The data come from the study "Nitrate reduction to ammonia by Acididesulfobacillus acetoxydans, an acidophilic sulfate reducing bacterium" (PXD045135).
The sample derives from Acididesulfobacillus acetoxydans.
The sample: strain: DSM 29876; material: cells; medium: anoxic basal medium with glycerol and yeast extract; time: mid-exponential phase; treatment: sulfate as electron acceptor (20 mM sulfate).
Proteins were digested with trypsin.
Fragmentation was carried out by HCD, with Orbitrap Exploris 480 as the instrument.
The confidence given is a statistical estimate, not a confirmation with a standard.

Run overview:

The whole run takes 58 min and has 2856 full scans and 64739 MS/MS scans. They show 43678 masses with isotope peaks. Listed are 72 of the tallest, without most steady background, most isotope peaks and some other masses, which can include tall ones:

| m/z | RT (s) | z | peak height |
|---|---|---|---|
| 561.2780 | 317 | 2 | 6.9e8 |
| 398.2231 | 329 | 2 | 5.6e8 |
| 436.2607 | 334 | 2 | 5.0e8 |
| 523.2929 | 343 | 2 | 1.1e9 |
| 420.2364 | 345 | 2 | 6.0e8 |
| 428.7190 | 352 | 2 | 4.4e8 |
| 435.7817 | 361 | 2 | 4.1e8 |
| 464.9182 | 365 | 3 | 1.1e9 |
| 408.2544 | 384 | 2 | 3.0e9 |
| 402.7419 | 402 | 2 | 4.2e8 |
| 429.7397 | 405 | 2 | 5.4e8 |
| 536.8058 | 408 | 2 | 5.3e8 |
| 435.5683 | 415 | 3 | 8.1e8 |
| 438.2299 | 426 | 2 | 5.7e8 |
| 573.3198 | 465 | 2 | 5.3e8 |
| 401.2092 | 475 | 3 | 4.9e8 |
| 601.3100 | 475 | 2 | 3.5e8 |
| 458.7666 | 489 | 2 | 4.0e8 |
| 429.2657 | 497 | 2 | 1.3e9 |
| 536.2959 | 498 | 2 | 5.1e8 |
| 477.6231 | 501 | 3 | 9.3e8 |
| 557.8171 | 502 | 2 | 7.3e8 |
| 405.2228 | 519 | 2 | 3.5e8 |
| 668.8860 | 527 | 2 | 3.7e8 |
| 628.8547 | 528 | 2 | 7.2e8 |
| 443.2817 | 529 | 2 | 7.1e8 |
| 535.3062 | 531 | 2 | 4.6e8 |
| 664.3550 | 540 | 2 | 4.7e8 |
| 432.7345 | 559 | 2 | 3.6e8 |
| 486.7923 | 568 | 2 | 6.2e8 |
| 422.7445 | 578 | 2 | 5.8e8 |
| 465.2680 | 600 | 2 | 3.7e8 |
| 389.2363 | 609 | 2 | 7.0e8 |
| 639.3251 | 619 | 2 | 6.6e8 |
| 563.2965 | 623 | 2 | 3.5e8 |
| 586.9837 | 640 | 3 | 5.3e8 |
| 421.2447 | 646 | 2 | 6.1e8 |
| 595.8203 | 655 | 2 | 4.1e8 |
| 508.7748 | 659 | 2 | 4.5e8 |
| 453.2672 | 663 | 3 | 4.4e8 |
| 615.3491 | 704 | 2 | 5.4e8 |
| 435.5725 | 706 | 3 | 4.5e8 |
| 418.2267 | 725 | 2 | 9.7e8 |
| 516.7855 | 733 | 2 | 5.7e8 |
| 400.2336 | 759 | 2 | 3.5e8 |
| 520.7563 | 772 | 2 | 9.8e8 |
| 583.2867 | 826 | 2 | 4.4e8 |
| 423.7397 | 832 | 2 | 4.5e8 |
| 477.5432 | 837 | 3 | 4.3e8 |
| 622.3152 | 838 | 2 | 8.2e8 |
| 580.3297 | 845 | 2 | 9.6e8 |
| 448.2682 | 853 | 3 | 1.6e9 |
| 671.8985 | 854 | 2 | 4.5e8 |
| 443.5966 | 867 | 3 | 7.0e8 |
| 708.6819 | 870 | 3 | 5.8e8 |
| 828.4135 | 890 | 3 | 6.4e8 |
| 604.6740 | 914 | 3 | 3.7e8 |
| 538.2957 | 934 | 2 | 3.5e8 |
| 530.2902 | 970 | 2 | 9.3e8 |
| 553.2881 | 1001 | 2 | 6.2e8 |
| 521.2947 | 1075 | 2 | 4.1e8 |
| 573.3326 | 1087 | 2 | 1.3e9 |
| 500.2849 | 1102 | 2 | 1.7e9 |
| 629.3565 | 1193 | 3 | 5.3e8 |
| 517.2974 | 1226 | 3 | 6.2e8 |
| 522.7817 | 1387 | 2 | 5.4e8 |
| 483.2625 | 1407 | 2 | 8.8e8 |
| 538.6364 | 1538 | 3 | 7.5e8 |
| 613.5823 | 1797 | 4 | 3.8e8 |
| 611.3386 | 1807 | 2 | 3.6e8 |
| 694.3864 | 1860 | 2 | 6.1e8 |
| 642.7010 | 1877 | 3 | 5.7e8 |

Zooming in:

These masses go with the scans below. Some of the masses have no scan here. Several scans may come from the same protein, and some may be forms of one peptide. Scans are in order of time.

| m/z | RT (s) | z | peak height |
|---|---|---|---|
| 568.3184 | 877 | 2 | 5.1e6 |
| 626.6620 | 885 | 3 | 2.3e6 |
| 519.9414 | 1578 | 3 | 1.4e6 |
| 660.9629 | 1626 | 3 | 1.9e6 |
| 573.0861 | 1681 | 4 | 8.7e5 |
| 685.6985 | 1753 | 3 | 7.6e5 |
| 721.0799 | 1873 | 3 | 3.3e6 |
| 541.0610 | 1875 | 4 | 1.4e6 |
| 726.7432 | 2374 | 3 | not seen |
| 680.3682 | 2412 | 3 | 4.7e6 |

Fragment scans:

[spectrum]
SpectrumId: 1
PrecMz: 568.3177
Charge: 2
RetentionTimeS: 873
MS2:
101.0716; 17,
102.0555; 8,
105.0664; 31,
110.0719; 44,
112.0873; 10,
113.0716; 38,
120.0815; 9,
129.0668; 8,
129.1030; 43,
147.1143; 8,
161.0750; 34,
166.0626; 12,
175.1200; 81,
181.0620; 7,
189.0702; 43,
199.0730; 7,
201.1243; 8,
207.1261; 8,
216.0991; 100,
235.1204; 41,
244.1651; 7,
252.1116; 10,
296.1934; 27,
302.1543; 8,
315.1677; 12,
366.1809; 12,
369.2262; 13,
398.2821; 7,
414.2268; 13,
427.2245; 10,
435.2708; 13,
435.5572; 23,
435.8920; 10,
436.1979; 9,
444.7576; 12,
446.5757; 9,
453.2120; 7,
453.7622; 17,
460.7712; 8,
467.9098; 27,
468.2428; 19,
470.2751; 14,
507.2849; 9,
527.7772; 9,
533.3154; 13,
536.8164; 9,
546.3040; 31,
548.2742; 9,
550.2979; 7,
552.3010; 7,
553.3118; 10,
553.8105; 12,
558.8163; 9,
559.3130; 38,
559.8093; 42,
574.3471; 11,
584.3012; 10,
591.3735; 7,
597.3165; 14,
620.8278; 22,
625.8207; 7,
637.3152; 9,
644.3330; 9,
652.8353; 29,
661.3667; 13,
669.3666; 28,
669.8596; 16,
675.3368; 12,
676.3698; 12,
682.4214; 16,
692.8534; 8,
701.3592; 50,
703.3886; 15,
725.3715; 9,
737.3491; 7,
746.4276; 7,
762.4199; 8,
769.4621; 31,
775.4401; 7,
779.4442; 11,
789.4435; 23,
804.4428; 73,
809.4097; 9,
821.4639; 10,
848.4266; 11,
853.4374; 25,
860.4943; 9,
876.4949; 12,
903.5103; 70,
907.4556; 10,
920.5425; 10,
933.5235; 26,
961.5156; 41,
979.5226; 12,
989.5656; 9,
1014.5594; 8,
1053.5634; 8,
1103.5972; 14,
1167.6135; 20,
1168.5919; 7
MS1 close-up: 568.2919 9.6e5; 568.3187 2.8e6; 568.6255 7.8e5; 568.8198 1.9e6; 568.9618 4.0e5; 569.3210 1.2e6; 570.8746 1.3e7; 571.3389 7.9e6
Putative peptide: SQVTERFLR (98%)
Protein: Peptidase T (pepT, A0A8S0WWP2)
Annotation:
101.0716  immonium Q
102.0555  immonium E
112.0873  immonium R-NH3
120.0815  immonium F
175.1200  y1
199.0730  b2-NH3
216.0991  b2
296.1934  y4++
315.1677  b3
435.2708  y3
460.7712  y7++
546.3040  internal ERFL
559.3130  precursor-H2O++
559.8093  precursor-NH3++
574.3471  y4-NH3
591.3735  y4
701.3592  b6
703.3886  y5-NH3
804.4428  y6-NH3
821.4639  y6
848.4266  b7
903.5103  y7-NH3
920.5425  y7
933.5235  a8
961.5156  b8
Probably co-isolated: GMLPHNSLGAQM(+15.99)FRK, 3+, precursor 568.29. Ions: y1 147.1143, b2 189.0702, b3 302.1543, y4 597.3165, y7 853.4374, b9 907.4556

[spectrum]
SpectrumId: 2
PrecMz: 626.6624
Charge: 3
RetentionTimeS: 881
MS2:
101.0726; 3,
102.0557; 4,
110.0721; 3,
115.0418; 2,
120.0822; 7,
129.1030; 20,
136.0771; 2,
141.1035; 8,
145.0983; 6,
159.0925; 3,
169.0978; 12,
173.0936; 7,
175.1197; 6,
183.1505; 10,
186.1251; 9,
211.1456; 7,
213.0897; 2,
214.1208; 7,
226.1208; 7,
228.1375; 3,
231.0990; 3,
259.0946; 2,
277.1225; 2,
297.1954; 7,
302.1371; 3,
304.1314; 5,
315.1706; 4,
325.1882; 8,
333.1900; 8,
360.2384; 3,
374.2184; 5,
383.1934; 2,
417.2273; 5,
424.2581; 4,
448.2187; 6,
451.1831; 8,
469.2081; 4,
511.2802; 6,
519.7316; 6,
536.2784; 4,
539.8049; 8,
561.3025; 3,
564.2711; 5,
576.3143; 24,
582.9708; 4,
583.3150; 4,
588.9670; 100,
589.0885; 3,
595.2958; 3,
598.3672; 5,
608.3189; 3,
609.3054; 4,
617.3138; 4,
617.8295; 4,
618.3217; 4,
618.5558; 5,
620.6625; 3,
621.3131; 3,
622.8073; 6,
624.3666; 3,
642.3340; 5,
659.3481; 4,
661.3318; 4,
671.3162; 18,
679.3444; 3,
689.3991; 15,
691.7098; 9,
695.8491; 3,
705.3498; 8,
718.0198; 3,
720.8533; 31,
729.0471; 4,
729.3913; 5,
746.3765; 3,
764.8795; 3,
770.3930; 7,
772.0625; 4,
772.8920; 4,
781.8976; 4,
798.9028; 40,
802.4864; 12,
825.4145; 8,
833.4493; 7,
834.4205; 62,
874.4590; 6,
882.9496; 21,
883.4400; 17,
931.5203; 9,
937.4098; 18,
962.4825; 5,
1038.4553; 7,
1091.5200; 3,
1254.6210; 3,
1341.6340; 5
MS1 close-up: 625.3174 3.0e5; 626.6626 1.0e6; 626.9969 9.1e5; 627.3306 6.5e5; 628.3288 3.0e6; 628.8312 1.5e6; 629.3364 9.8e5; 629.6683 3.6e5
Putative peptide: LPAGVVSYEEKEKDASR (99%)
Protein: MttA/Hcf106 family (DEACI_2413, A0A8S0Y377)
Annotation:
102.0557  immonium E
136.0771  immonium Y
175.1197  y1
183.1505  a2
211.1456  b2
226.1208  internal PAG
228.1375  internal AGV
315.1706  internal KDA
325.1882  internal PAGV
333.1900  y3
417.2273  y7++
424.2581  internal PAGVV
448.2187  y4
576.3143  y5
588.9670  y16+++
620.6625  precursor-H2O+++
624.3666  b7
671.3162  y11++
705.3498  y6
720.8533  y12++
764.8795  b14-NH3++
770.3930  y13++
798.9028  y14++
825.4145  y15-H2O++
833.4493  y7
834.4205  y15++
882.9496  y16++
962.4825  y8
1091.5200  y9
1254.6210  y10
1341.6340  y11

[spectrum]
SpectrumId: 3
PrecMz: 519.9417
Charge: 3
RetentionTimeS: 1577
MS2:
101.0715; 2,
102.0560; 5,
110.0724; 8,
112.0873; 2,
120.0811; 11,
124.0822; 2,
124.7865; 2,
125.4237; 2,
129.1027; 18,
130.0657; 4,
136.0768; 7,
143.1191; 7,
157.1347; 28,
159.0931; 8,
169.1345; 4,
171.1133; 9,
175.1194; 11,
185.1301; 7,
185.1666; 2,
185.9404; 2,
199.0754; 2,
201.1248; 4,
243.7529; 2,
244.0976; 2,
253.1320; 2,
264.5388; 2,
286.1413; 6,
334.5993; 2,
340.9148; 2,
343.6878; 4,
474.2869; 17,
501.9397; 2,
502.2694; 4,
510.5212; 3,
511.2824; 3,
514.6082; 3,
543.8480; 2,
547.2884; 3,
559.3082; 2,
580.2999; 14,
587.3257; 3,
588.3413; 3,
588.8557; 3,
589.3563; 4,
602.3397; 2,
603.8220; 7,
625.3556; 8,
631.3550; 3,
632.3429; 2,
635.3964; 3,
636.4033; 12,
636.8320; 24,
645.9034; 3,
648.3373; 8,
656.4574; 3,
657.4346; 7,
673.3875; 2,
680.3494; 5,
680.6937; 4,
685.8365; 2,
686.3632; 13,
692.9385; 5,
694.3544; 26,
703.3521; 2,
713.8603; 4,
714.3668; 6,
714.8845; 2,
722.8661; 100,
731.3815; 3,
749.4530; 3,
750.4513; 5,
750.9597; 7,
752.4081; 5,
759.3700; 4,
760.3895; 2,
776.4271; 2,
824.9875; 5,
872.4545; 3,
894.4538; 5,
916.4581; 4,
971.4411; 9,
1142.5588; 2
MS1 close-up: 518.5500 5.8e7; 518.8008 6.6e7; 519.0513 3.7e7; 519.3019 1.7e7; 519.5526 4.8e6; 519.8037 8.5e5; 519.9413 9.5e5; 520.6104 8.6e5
Putative peptide: LGDLSRTEPDWLR (99%)
Protein: Selenium-dependent hydroxylase accessory protein YqeC (DEACI_0990, A0A8S0W256)
Annotation:
102.0560  immonium E
112.0873  immonium R-NH3
143.1191  a2
159.0931  immonium W
171.1133  b2
175.1194  y1
201.1248  internal LS
286.1413  b3
343.6878  y5++
474.2869  y3
580.2999  y9++
636.8320  y10++
685.8365  y11-NH3++
686.3632  y5
694.3544  y11++
713.8603  y12-H2O++
714.3668  y12-H2O++ iso1
722.8661  y12++
872.4545  b8
916.4581  y7
1142.5588  y9-NH3

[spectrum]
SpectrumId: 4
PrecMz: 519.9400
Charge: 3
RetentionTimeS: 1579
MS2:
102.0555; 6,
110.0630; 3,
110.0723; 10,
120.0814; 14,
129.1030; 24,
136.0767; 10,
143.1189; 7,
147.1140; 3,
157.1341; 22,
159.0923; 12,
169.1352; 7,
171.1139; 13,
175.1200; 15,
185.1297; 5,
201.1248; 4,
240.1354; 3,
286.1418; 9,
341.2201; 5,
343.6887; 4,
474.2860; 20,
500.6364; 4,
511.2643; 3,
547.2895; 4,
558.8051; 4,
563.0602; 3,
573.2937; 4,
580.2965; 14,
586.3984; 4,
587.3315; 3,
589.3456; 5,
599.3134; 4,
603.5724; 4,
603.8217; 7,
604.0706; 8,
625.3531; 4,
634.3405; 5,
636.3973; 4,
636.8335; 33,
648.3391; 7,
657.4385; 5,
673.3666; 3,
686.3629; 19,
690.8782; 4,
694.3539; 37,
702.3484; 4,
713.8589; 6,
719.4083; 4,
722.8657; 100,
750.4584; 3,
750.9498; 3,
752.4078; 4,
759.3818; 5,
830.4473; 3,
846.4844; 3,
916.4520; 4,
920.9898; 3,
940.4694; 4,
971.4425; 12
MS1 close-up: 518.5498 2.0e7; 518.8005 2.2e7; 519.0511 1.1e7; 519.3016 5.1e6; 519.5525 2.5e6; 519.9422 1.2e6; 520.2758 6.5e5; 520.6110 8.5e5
The same precursor as scan 3 and at about the same time. Recurring here: that scan's y3, y5, y5++, y7, y9++, y10++, y11++ and y12++.
Putative peptide: LGDLSRTEPDWLR (99%)
Protein: Selenium-dependent hydroxylase accessory protein YqeC (DEACI_0990, A0A8S0W256)
Annotation:
102.0555  immonium E
143.1189  a2
159.0923  immonium W
171.1139  b2
175.1200  y1
201.1248  internal LS
286.1418  b3
343.6887  y5++
474.2860  y3
580.2965  y9++
636.8335  y10++
686.3629  y5
694.3539  y11++
713.8589  y12-H2O++
722.8657  y12++
916.4520  y7

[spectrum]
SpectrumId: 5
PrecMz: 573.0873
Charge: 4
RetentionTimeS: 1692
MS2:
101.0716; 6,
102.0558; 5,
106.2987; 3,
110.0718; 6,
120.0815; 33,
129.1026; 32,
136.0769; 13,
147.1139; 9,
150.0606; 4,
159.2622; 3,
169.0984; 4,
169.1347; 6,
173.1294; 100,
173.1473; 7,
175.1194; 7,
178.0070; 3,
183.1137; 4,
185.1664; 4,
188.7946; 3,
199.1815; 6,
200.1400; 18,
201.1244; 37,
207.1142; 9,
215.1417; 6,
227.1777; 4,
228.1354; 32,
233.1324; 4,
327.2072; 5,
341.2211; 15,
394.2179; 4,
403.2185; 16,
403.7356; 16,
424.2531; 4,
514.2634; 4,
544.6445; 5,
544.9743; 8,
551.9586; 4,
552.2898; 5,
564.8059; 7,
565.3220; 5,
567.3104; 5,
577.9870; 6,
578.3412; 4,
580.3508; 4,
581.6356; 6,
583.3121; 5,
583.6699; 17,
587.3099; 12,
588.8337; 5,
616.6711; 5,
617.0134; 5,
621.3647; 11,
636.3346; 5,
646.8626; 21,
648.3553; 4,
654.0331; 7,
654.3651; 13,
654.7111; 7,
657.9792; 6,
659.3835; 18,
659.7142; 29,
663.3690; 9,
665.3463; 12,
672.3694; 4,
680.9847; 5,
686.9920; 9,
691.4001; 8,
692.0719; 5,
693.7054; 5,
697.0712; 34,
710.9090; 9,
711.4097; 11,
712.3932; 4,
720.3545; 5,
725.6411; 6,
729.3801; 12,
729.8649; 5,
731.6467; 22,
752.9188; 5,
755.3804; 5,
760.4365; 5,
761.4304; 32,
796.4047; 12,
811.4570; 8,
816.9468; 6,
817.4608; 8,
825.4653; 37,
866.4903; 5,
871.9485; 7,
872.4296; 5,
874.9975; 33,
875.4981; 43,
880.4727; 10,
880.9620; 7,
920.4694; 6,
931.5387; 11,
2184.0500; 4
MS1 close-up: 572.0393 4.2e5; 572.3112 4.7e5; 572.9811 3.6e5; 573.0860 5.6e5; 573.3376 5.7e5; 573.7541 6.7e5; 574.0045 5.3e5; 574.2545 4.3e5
Putative peptide: SLLNIVQTKFPLESRPYRK (99%)
Protein: siroheme decarboxylase (DEACI_2422, A0A8S0WP75)
Annotation:
101.0716  immonium Q
102.0558  immonium E
120.0815  immonium F
129.1026  y1-H2O
136.0769  immonium Y
147.1139  y1
173.1294  a2
183.1137  b2-H2O
199.1815  internal LL-CO
200.1400  internal LN-CO
201.1244  b2
227.1777  internal LL
228.1354  internal LN
341.2211  internal LLN
403.7356  y6++
564.8059  y9-NH3++
583.6699  y14+++
621.3647  b11++
646.8626  y10++
659.3835  y16+++
659.7142  y16+++ iso1
697.0712  y17+++
710.9090  y11++
711.4097  y11++ iso1
752.9188  y12-NH3++
761.4304  y12++
816.9468  y13-NH3++
825.4653  y13++
866.4903  y14-NH3++
874.9975  y14++
875.4981  y14++ iso1
931.5387  y15++

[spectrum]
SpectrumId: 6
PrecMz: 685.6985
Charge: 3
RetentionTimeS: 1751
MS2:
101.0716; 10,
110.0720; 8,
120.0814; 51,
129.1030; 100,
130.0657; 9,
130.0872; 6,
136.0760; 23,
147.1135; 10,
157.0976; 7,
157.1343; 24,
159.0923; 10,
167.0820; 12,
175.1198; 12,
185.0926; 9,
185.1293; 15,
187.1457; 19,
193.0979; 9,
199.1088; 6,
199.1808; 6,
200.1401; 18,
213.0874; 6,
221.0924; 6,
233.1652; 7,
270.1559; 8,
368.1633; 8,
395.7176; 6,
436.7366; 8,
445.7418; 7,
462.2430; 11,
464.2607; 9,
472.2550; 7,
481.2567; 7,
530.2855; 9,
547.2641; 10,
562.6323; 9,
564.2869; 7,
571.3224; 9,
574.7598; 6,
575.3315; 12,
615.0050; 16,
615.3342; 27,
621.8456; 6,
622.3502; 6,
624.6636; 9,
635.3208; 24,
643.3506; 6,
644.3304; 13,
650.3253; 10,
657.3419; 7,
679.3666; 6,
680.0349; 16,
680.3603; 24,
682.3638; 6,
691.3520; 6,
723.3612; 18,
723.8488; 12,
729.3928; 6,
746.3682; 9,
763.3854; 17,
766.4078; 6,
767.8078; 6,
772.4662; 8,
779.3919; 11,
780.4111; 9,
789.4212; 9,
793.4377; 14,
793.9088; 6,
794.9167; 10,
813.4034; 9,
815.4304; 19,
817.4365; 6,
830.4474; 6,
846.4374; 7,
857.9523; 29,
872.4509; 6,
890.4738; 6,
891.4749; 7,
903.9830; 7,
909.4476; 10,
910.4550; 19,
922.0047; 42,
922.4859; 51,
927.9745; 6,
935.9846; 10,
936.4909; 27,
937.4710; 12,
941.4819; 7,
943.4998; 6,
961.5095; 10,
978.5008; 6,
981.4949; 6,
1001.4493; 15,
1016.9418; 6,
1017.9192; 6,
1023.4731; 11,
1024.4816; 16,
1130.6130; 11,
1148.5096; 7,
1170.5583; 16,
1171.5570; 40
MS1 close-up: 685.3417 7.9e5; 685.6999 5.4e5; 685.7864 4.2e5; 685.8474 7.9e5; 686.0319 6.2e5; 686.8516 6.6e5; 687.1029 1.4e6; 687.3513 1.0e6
Putative peptide: IAPVQHIVDTAFQAM(+15.99)QAAK (90%)
Protein: Peptidase T (pepT, A0A8S0WWP2)
Annotation:
101.0716  immonium Q
110.0720  immonium H
120.0814  immonium F
129.1030  y1-H2O
130.0872  y1-NH3
147.1135  y1
157.1343  a2
185.1293  b2
200.1401  y2-H2O
547.2641  y5-NH3
564.2869  y5
571.3224  y6-CH4SO
635.3208  y6
680.0349  precursor-NH3+++
746.3682  y7-NH3
763.3854  y7
903.9830  y17-CH4SO++
910.4550  y8
935.9846  y17++
981.4949  y9

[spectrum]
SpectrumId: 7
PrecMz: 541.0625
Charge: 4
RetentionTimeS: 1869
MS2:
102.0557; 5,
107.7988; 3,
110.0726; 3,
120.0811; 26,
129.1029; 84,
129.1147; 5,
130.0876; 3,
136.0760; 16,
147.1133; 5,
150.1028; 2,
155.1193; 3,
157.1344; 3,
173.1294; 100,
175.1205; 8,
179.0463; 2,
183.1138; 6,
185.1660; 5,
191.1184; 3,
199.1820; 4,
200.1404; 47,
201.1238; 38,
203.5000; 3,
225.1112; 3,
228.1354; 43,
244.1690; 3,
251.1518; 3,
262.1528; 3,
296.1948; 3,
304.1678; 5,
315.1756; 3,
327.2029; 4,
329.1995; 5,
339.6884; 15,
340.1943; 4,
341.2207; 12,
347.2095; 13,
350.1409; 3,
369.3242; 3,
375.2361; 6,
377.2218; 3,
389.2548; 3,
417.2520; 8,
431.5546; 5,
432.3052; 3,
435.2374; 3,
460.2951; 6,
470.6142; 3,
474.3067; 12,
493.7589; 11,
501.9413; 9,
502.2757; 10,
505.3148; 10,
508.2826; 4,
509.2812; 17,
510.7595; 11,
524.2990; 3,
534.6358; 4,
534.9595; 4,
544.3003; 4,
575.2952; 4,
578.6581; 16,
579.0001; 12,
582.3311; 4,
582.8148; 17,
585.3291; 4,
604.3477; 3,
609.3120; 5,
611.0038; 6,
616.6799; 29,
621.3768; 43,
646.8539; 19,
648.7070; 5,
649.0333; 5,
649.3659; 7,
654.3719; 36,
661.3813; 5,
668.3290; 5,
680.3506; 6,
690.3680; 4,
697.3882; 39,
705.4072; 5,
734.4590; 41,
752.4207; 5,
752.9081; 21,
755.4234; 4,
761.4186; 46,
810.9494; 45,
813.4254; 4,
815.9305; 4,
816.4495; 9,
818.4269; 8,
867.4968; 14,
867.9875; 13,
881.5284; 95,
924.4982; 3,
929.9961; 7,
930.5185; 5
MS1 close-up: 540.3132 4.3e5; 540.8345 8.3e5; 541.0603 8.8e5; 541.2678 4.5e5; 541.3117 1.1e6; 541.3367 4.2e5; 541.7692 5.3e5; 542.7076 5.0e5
Against scan 5, this peptide measures about 128.10 Da lighter. The peaks in common include that scan's b2 and b11++. Moved by the same mass, divided by the ion's charge: scan 5's y6++ to 339.6884 (y5++ here), y10++ to 582.8148 (y9++ here), y11++ to 646.8539 (y10++ here), y12++ to 697.3882 (y11++ here), y13++ to 761.4186 (y12++ here).
Putative peptide: SLLNIVQTKFPLESRPYR (99%)
Protein: siroheme decarboxylase (DEACI_2422, A0A8S0WP75)
Annotation:
102.0557  immonium E
120.0811  immonium F
129.1147  immonium R
136.0760  immonium Y
173.1294  a2
175.1205  y1
183.1138  b2-H2O
201.1238  b2
228.1354  internal LN
296.1948  b3-H2O
327.2029  internal NIV
339.6884  y5++
341.2207  internal LLN
377.2218  internal TKF
435.2374  y3
509.2812  y8++
578.6581  y14+++
582.8148  y9++
616.6799  y15+++
621.3768  b11++
646.8539  y10++
654.3719  y16+++
697.3882  y11++
752.4207  y12-H2O++
752.9081  y12-NH3++
761.4186  y12++
810.9494  y13++
867.4968  y14++
924.4982  y15++
Probably co-isolated: AKFLFVLSR, 2+, precursor 540.83. Ions: b2 200.1404, y2 262.1528, b3 347.2095, y3 375.2361, b4 460.2951, y4 474.3067, y6 734.4590, y7 881.5284

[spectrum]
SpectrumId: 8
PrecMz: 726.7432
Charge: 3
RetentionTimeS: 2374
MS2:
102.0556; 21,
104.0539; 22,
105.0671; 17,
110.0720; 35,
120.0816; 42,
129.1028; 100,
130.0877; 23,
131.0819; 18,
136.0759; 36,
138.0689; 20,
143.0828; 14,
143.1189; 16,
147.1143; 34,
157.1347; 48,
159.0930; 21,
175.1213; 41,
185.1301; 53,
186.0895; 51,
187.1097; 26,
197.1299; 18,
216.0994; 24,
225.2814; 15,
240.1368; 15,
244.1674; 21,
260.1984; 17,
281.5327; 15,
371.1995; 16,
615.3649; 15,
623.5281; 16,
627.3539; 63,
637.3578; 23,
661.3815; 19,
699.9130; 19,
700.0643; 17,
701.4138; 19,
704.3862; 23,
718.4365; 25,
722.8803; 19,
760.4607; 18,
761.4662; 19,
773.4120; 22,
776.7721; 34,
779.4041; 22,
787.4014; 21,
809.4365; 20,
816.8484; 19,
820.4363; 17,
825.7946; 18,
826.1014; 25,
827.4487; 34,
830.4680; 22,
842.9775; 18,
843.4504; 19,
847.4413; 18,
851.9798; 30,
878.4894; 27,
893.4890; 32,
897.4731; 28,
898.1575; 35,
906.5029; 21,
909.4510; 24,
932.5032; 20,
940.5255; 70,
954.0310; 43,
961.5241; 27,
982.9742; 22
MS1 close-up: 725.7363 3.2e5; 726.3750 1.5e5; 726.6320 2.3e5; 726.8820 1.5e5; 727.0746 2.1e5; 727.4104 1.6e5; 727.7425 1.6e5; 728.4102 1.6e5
Putative peptide: unassigned

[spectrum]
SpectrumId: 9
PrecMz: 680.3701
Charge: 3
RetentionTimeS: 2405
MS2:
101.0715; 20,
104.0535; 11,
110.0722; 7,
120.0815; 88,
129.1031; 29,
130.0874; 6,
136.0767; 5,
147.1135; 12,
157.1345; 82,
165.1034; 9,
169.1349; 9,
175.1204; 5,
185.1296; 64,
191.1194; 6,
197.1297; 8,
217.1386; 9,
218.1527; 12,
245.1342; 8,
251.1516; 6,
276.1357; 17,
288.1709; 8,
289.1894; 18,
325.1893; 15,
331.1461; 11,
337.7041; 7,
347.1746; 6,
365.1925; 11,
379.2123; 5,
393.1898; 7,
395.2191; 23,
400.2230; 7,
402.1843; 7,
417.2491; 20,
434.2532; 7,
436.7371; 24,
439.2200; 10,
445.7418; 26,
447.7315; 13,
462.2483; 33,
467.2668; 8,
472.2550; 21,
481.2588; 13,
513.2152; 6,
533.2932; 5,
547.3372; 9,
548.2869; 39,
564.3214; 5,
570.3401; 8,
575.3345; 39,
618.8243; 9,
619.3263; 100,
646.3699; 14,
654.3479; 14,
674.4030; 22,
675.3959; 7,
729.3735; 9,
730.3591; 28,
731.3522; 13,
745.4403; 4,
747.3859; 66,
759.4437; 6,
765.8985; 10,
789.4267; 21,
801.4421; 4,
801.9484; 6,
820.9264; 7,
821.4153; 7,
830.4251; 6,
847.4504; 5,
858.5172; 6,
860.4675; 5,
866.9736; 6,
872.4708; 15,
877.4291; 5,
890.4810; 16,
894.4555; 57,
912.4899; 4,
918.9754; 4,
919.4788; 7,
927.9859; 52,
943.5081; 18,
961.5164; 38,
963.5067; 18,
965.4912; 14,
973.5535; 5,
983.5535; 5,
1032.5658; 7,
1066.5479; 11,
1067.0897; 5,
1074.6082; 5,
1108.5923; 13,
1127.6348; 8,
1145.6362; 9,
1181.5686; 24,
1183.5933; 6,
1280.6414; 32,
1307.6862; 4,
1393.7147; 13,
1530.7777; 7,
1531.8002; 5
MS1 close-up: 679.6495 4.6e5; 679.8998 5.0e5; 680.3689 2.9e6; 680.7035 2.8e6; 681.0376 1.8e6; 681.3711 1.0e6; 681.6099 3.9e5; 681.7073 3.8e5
Against scan 6, this peptide measures about 15.99 Da lighter. The peaks in common include scan 6's b2 and y1. Moved by the same mass, divided by the ion's charge: that scan's y6 to 619.3263, y7 to 747.3859, y8 to 894.4555, y9 to 965.4912, y17++ to 927.9859.
Putative peptide: IAPVQHIVDTAFQAMQAAK (99%)
Protein: Peptidase T (pepT, A0A8S0WWP2)
Annotation:
101.0715  immonium Q
104.0535  immonium M
110.0722  immonium H
120.0815  immonium F
129.1031  y1-H2O
130.0874  y1-NH3
147.1135  y1
157.1345  a2
169.1349  internal PV-CO
185.1296  b2
197.1297  internal PV
218.1527  y2
251.1516  internal HI
276.1357  internal FQ
289.1894  y3
325.1893  internal PVQ
331.1461  internal QAM
347.1746  internal AFQ
365.1925  internal VQH
379.2123  internal QHI
400.2230  y4-NH3
402.1843  internal AMQA
417.2491  y4
439.2200  y8-NH3++
447.7315  y8++
462.2483  internal PVQH
548.2869  y5
564.3214  b11-H2O++
575.3345  internal PVQHI
619.3263  y6
646.3699  b6
674.4030  internal PVQHIV
730.3591  y7-NH3
747.3859  y7
765.8985  y14++
820.9264  y15-H2O++
821.4153  y15-NH3++
858.5172  b8
877.4291  y8-NH3
894.4555  y8
918.9754  y17-H2O++
919.4788  y17-NH3++
927.9859  y17++
963.5067  y18++
965.4912  y9
973.5535  b9
1066.5479  y10
1074.6082  b10
1127.6348  b11-H2O
1145.6362  b11
1181.5686  y11
1280.6414  y12
1393.7147  y13
1530.7777  y14

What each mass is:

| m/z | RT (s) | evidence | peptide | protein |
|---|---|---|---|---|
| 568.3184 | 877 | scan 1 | SQVTERFLR | pepT |
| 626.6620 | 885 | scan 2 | LPAGVVSYEEKEKDASR | MttA/Hcf106 family (A0A8S0Y377) |
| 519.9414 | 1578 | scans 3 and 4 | LGDLSRTEPDWLR | Selenium-dependent hydroxylase accessory protein YqeC (A0A8S0W256) |
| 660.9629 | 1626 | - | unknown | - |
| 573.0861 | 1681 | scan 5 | SLLNIVQTKFPLESRPYRK | siroheme decarboxylase (A0A8S0WP75) |
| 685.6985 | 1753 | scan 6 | IAPVQHIVDTAFQAM(+15.99)QAAK | pepT |
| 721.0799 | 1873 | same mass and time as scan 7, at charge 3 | SLLNIVQTKFPLESRPYR | siroheme decarboxylase (A0A8S0WP75) |
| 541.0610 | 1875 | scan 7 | SLLNIVQTKFPLESRPYR | siroheme decarboxylase (A0A8S0WP75) |
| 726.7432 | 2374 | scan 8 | unknown | - |
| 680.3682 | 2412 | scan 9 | IAPVQHIVDTAFQAMQAAK | pepT |

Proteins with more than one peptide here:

- Scans 1, 6 and 9: 2 peptides of Peptidase T (pepT, A0A8S0WWP2). These scans cover residues 2-10 and 327-345 of its 409 residues.
- Scans 5 and 7: 2 peptides of siroheme decarboxylase (DEACI_2422, A0A8S0WP75). These scans cover residues 7-25 of its 352 residues.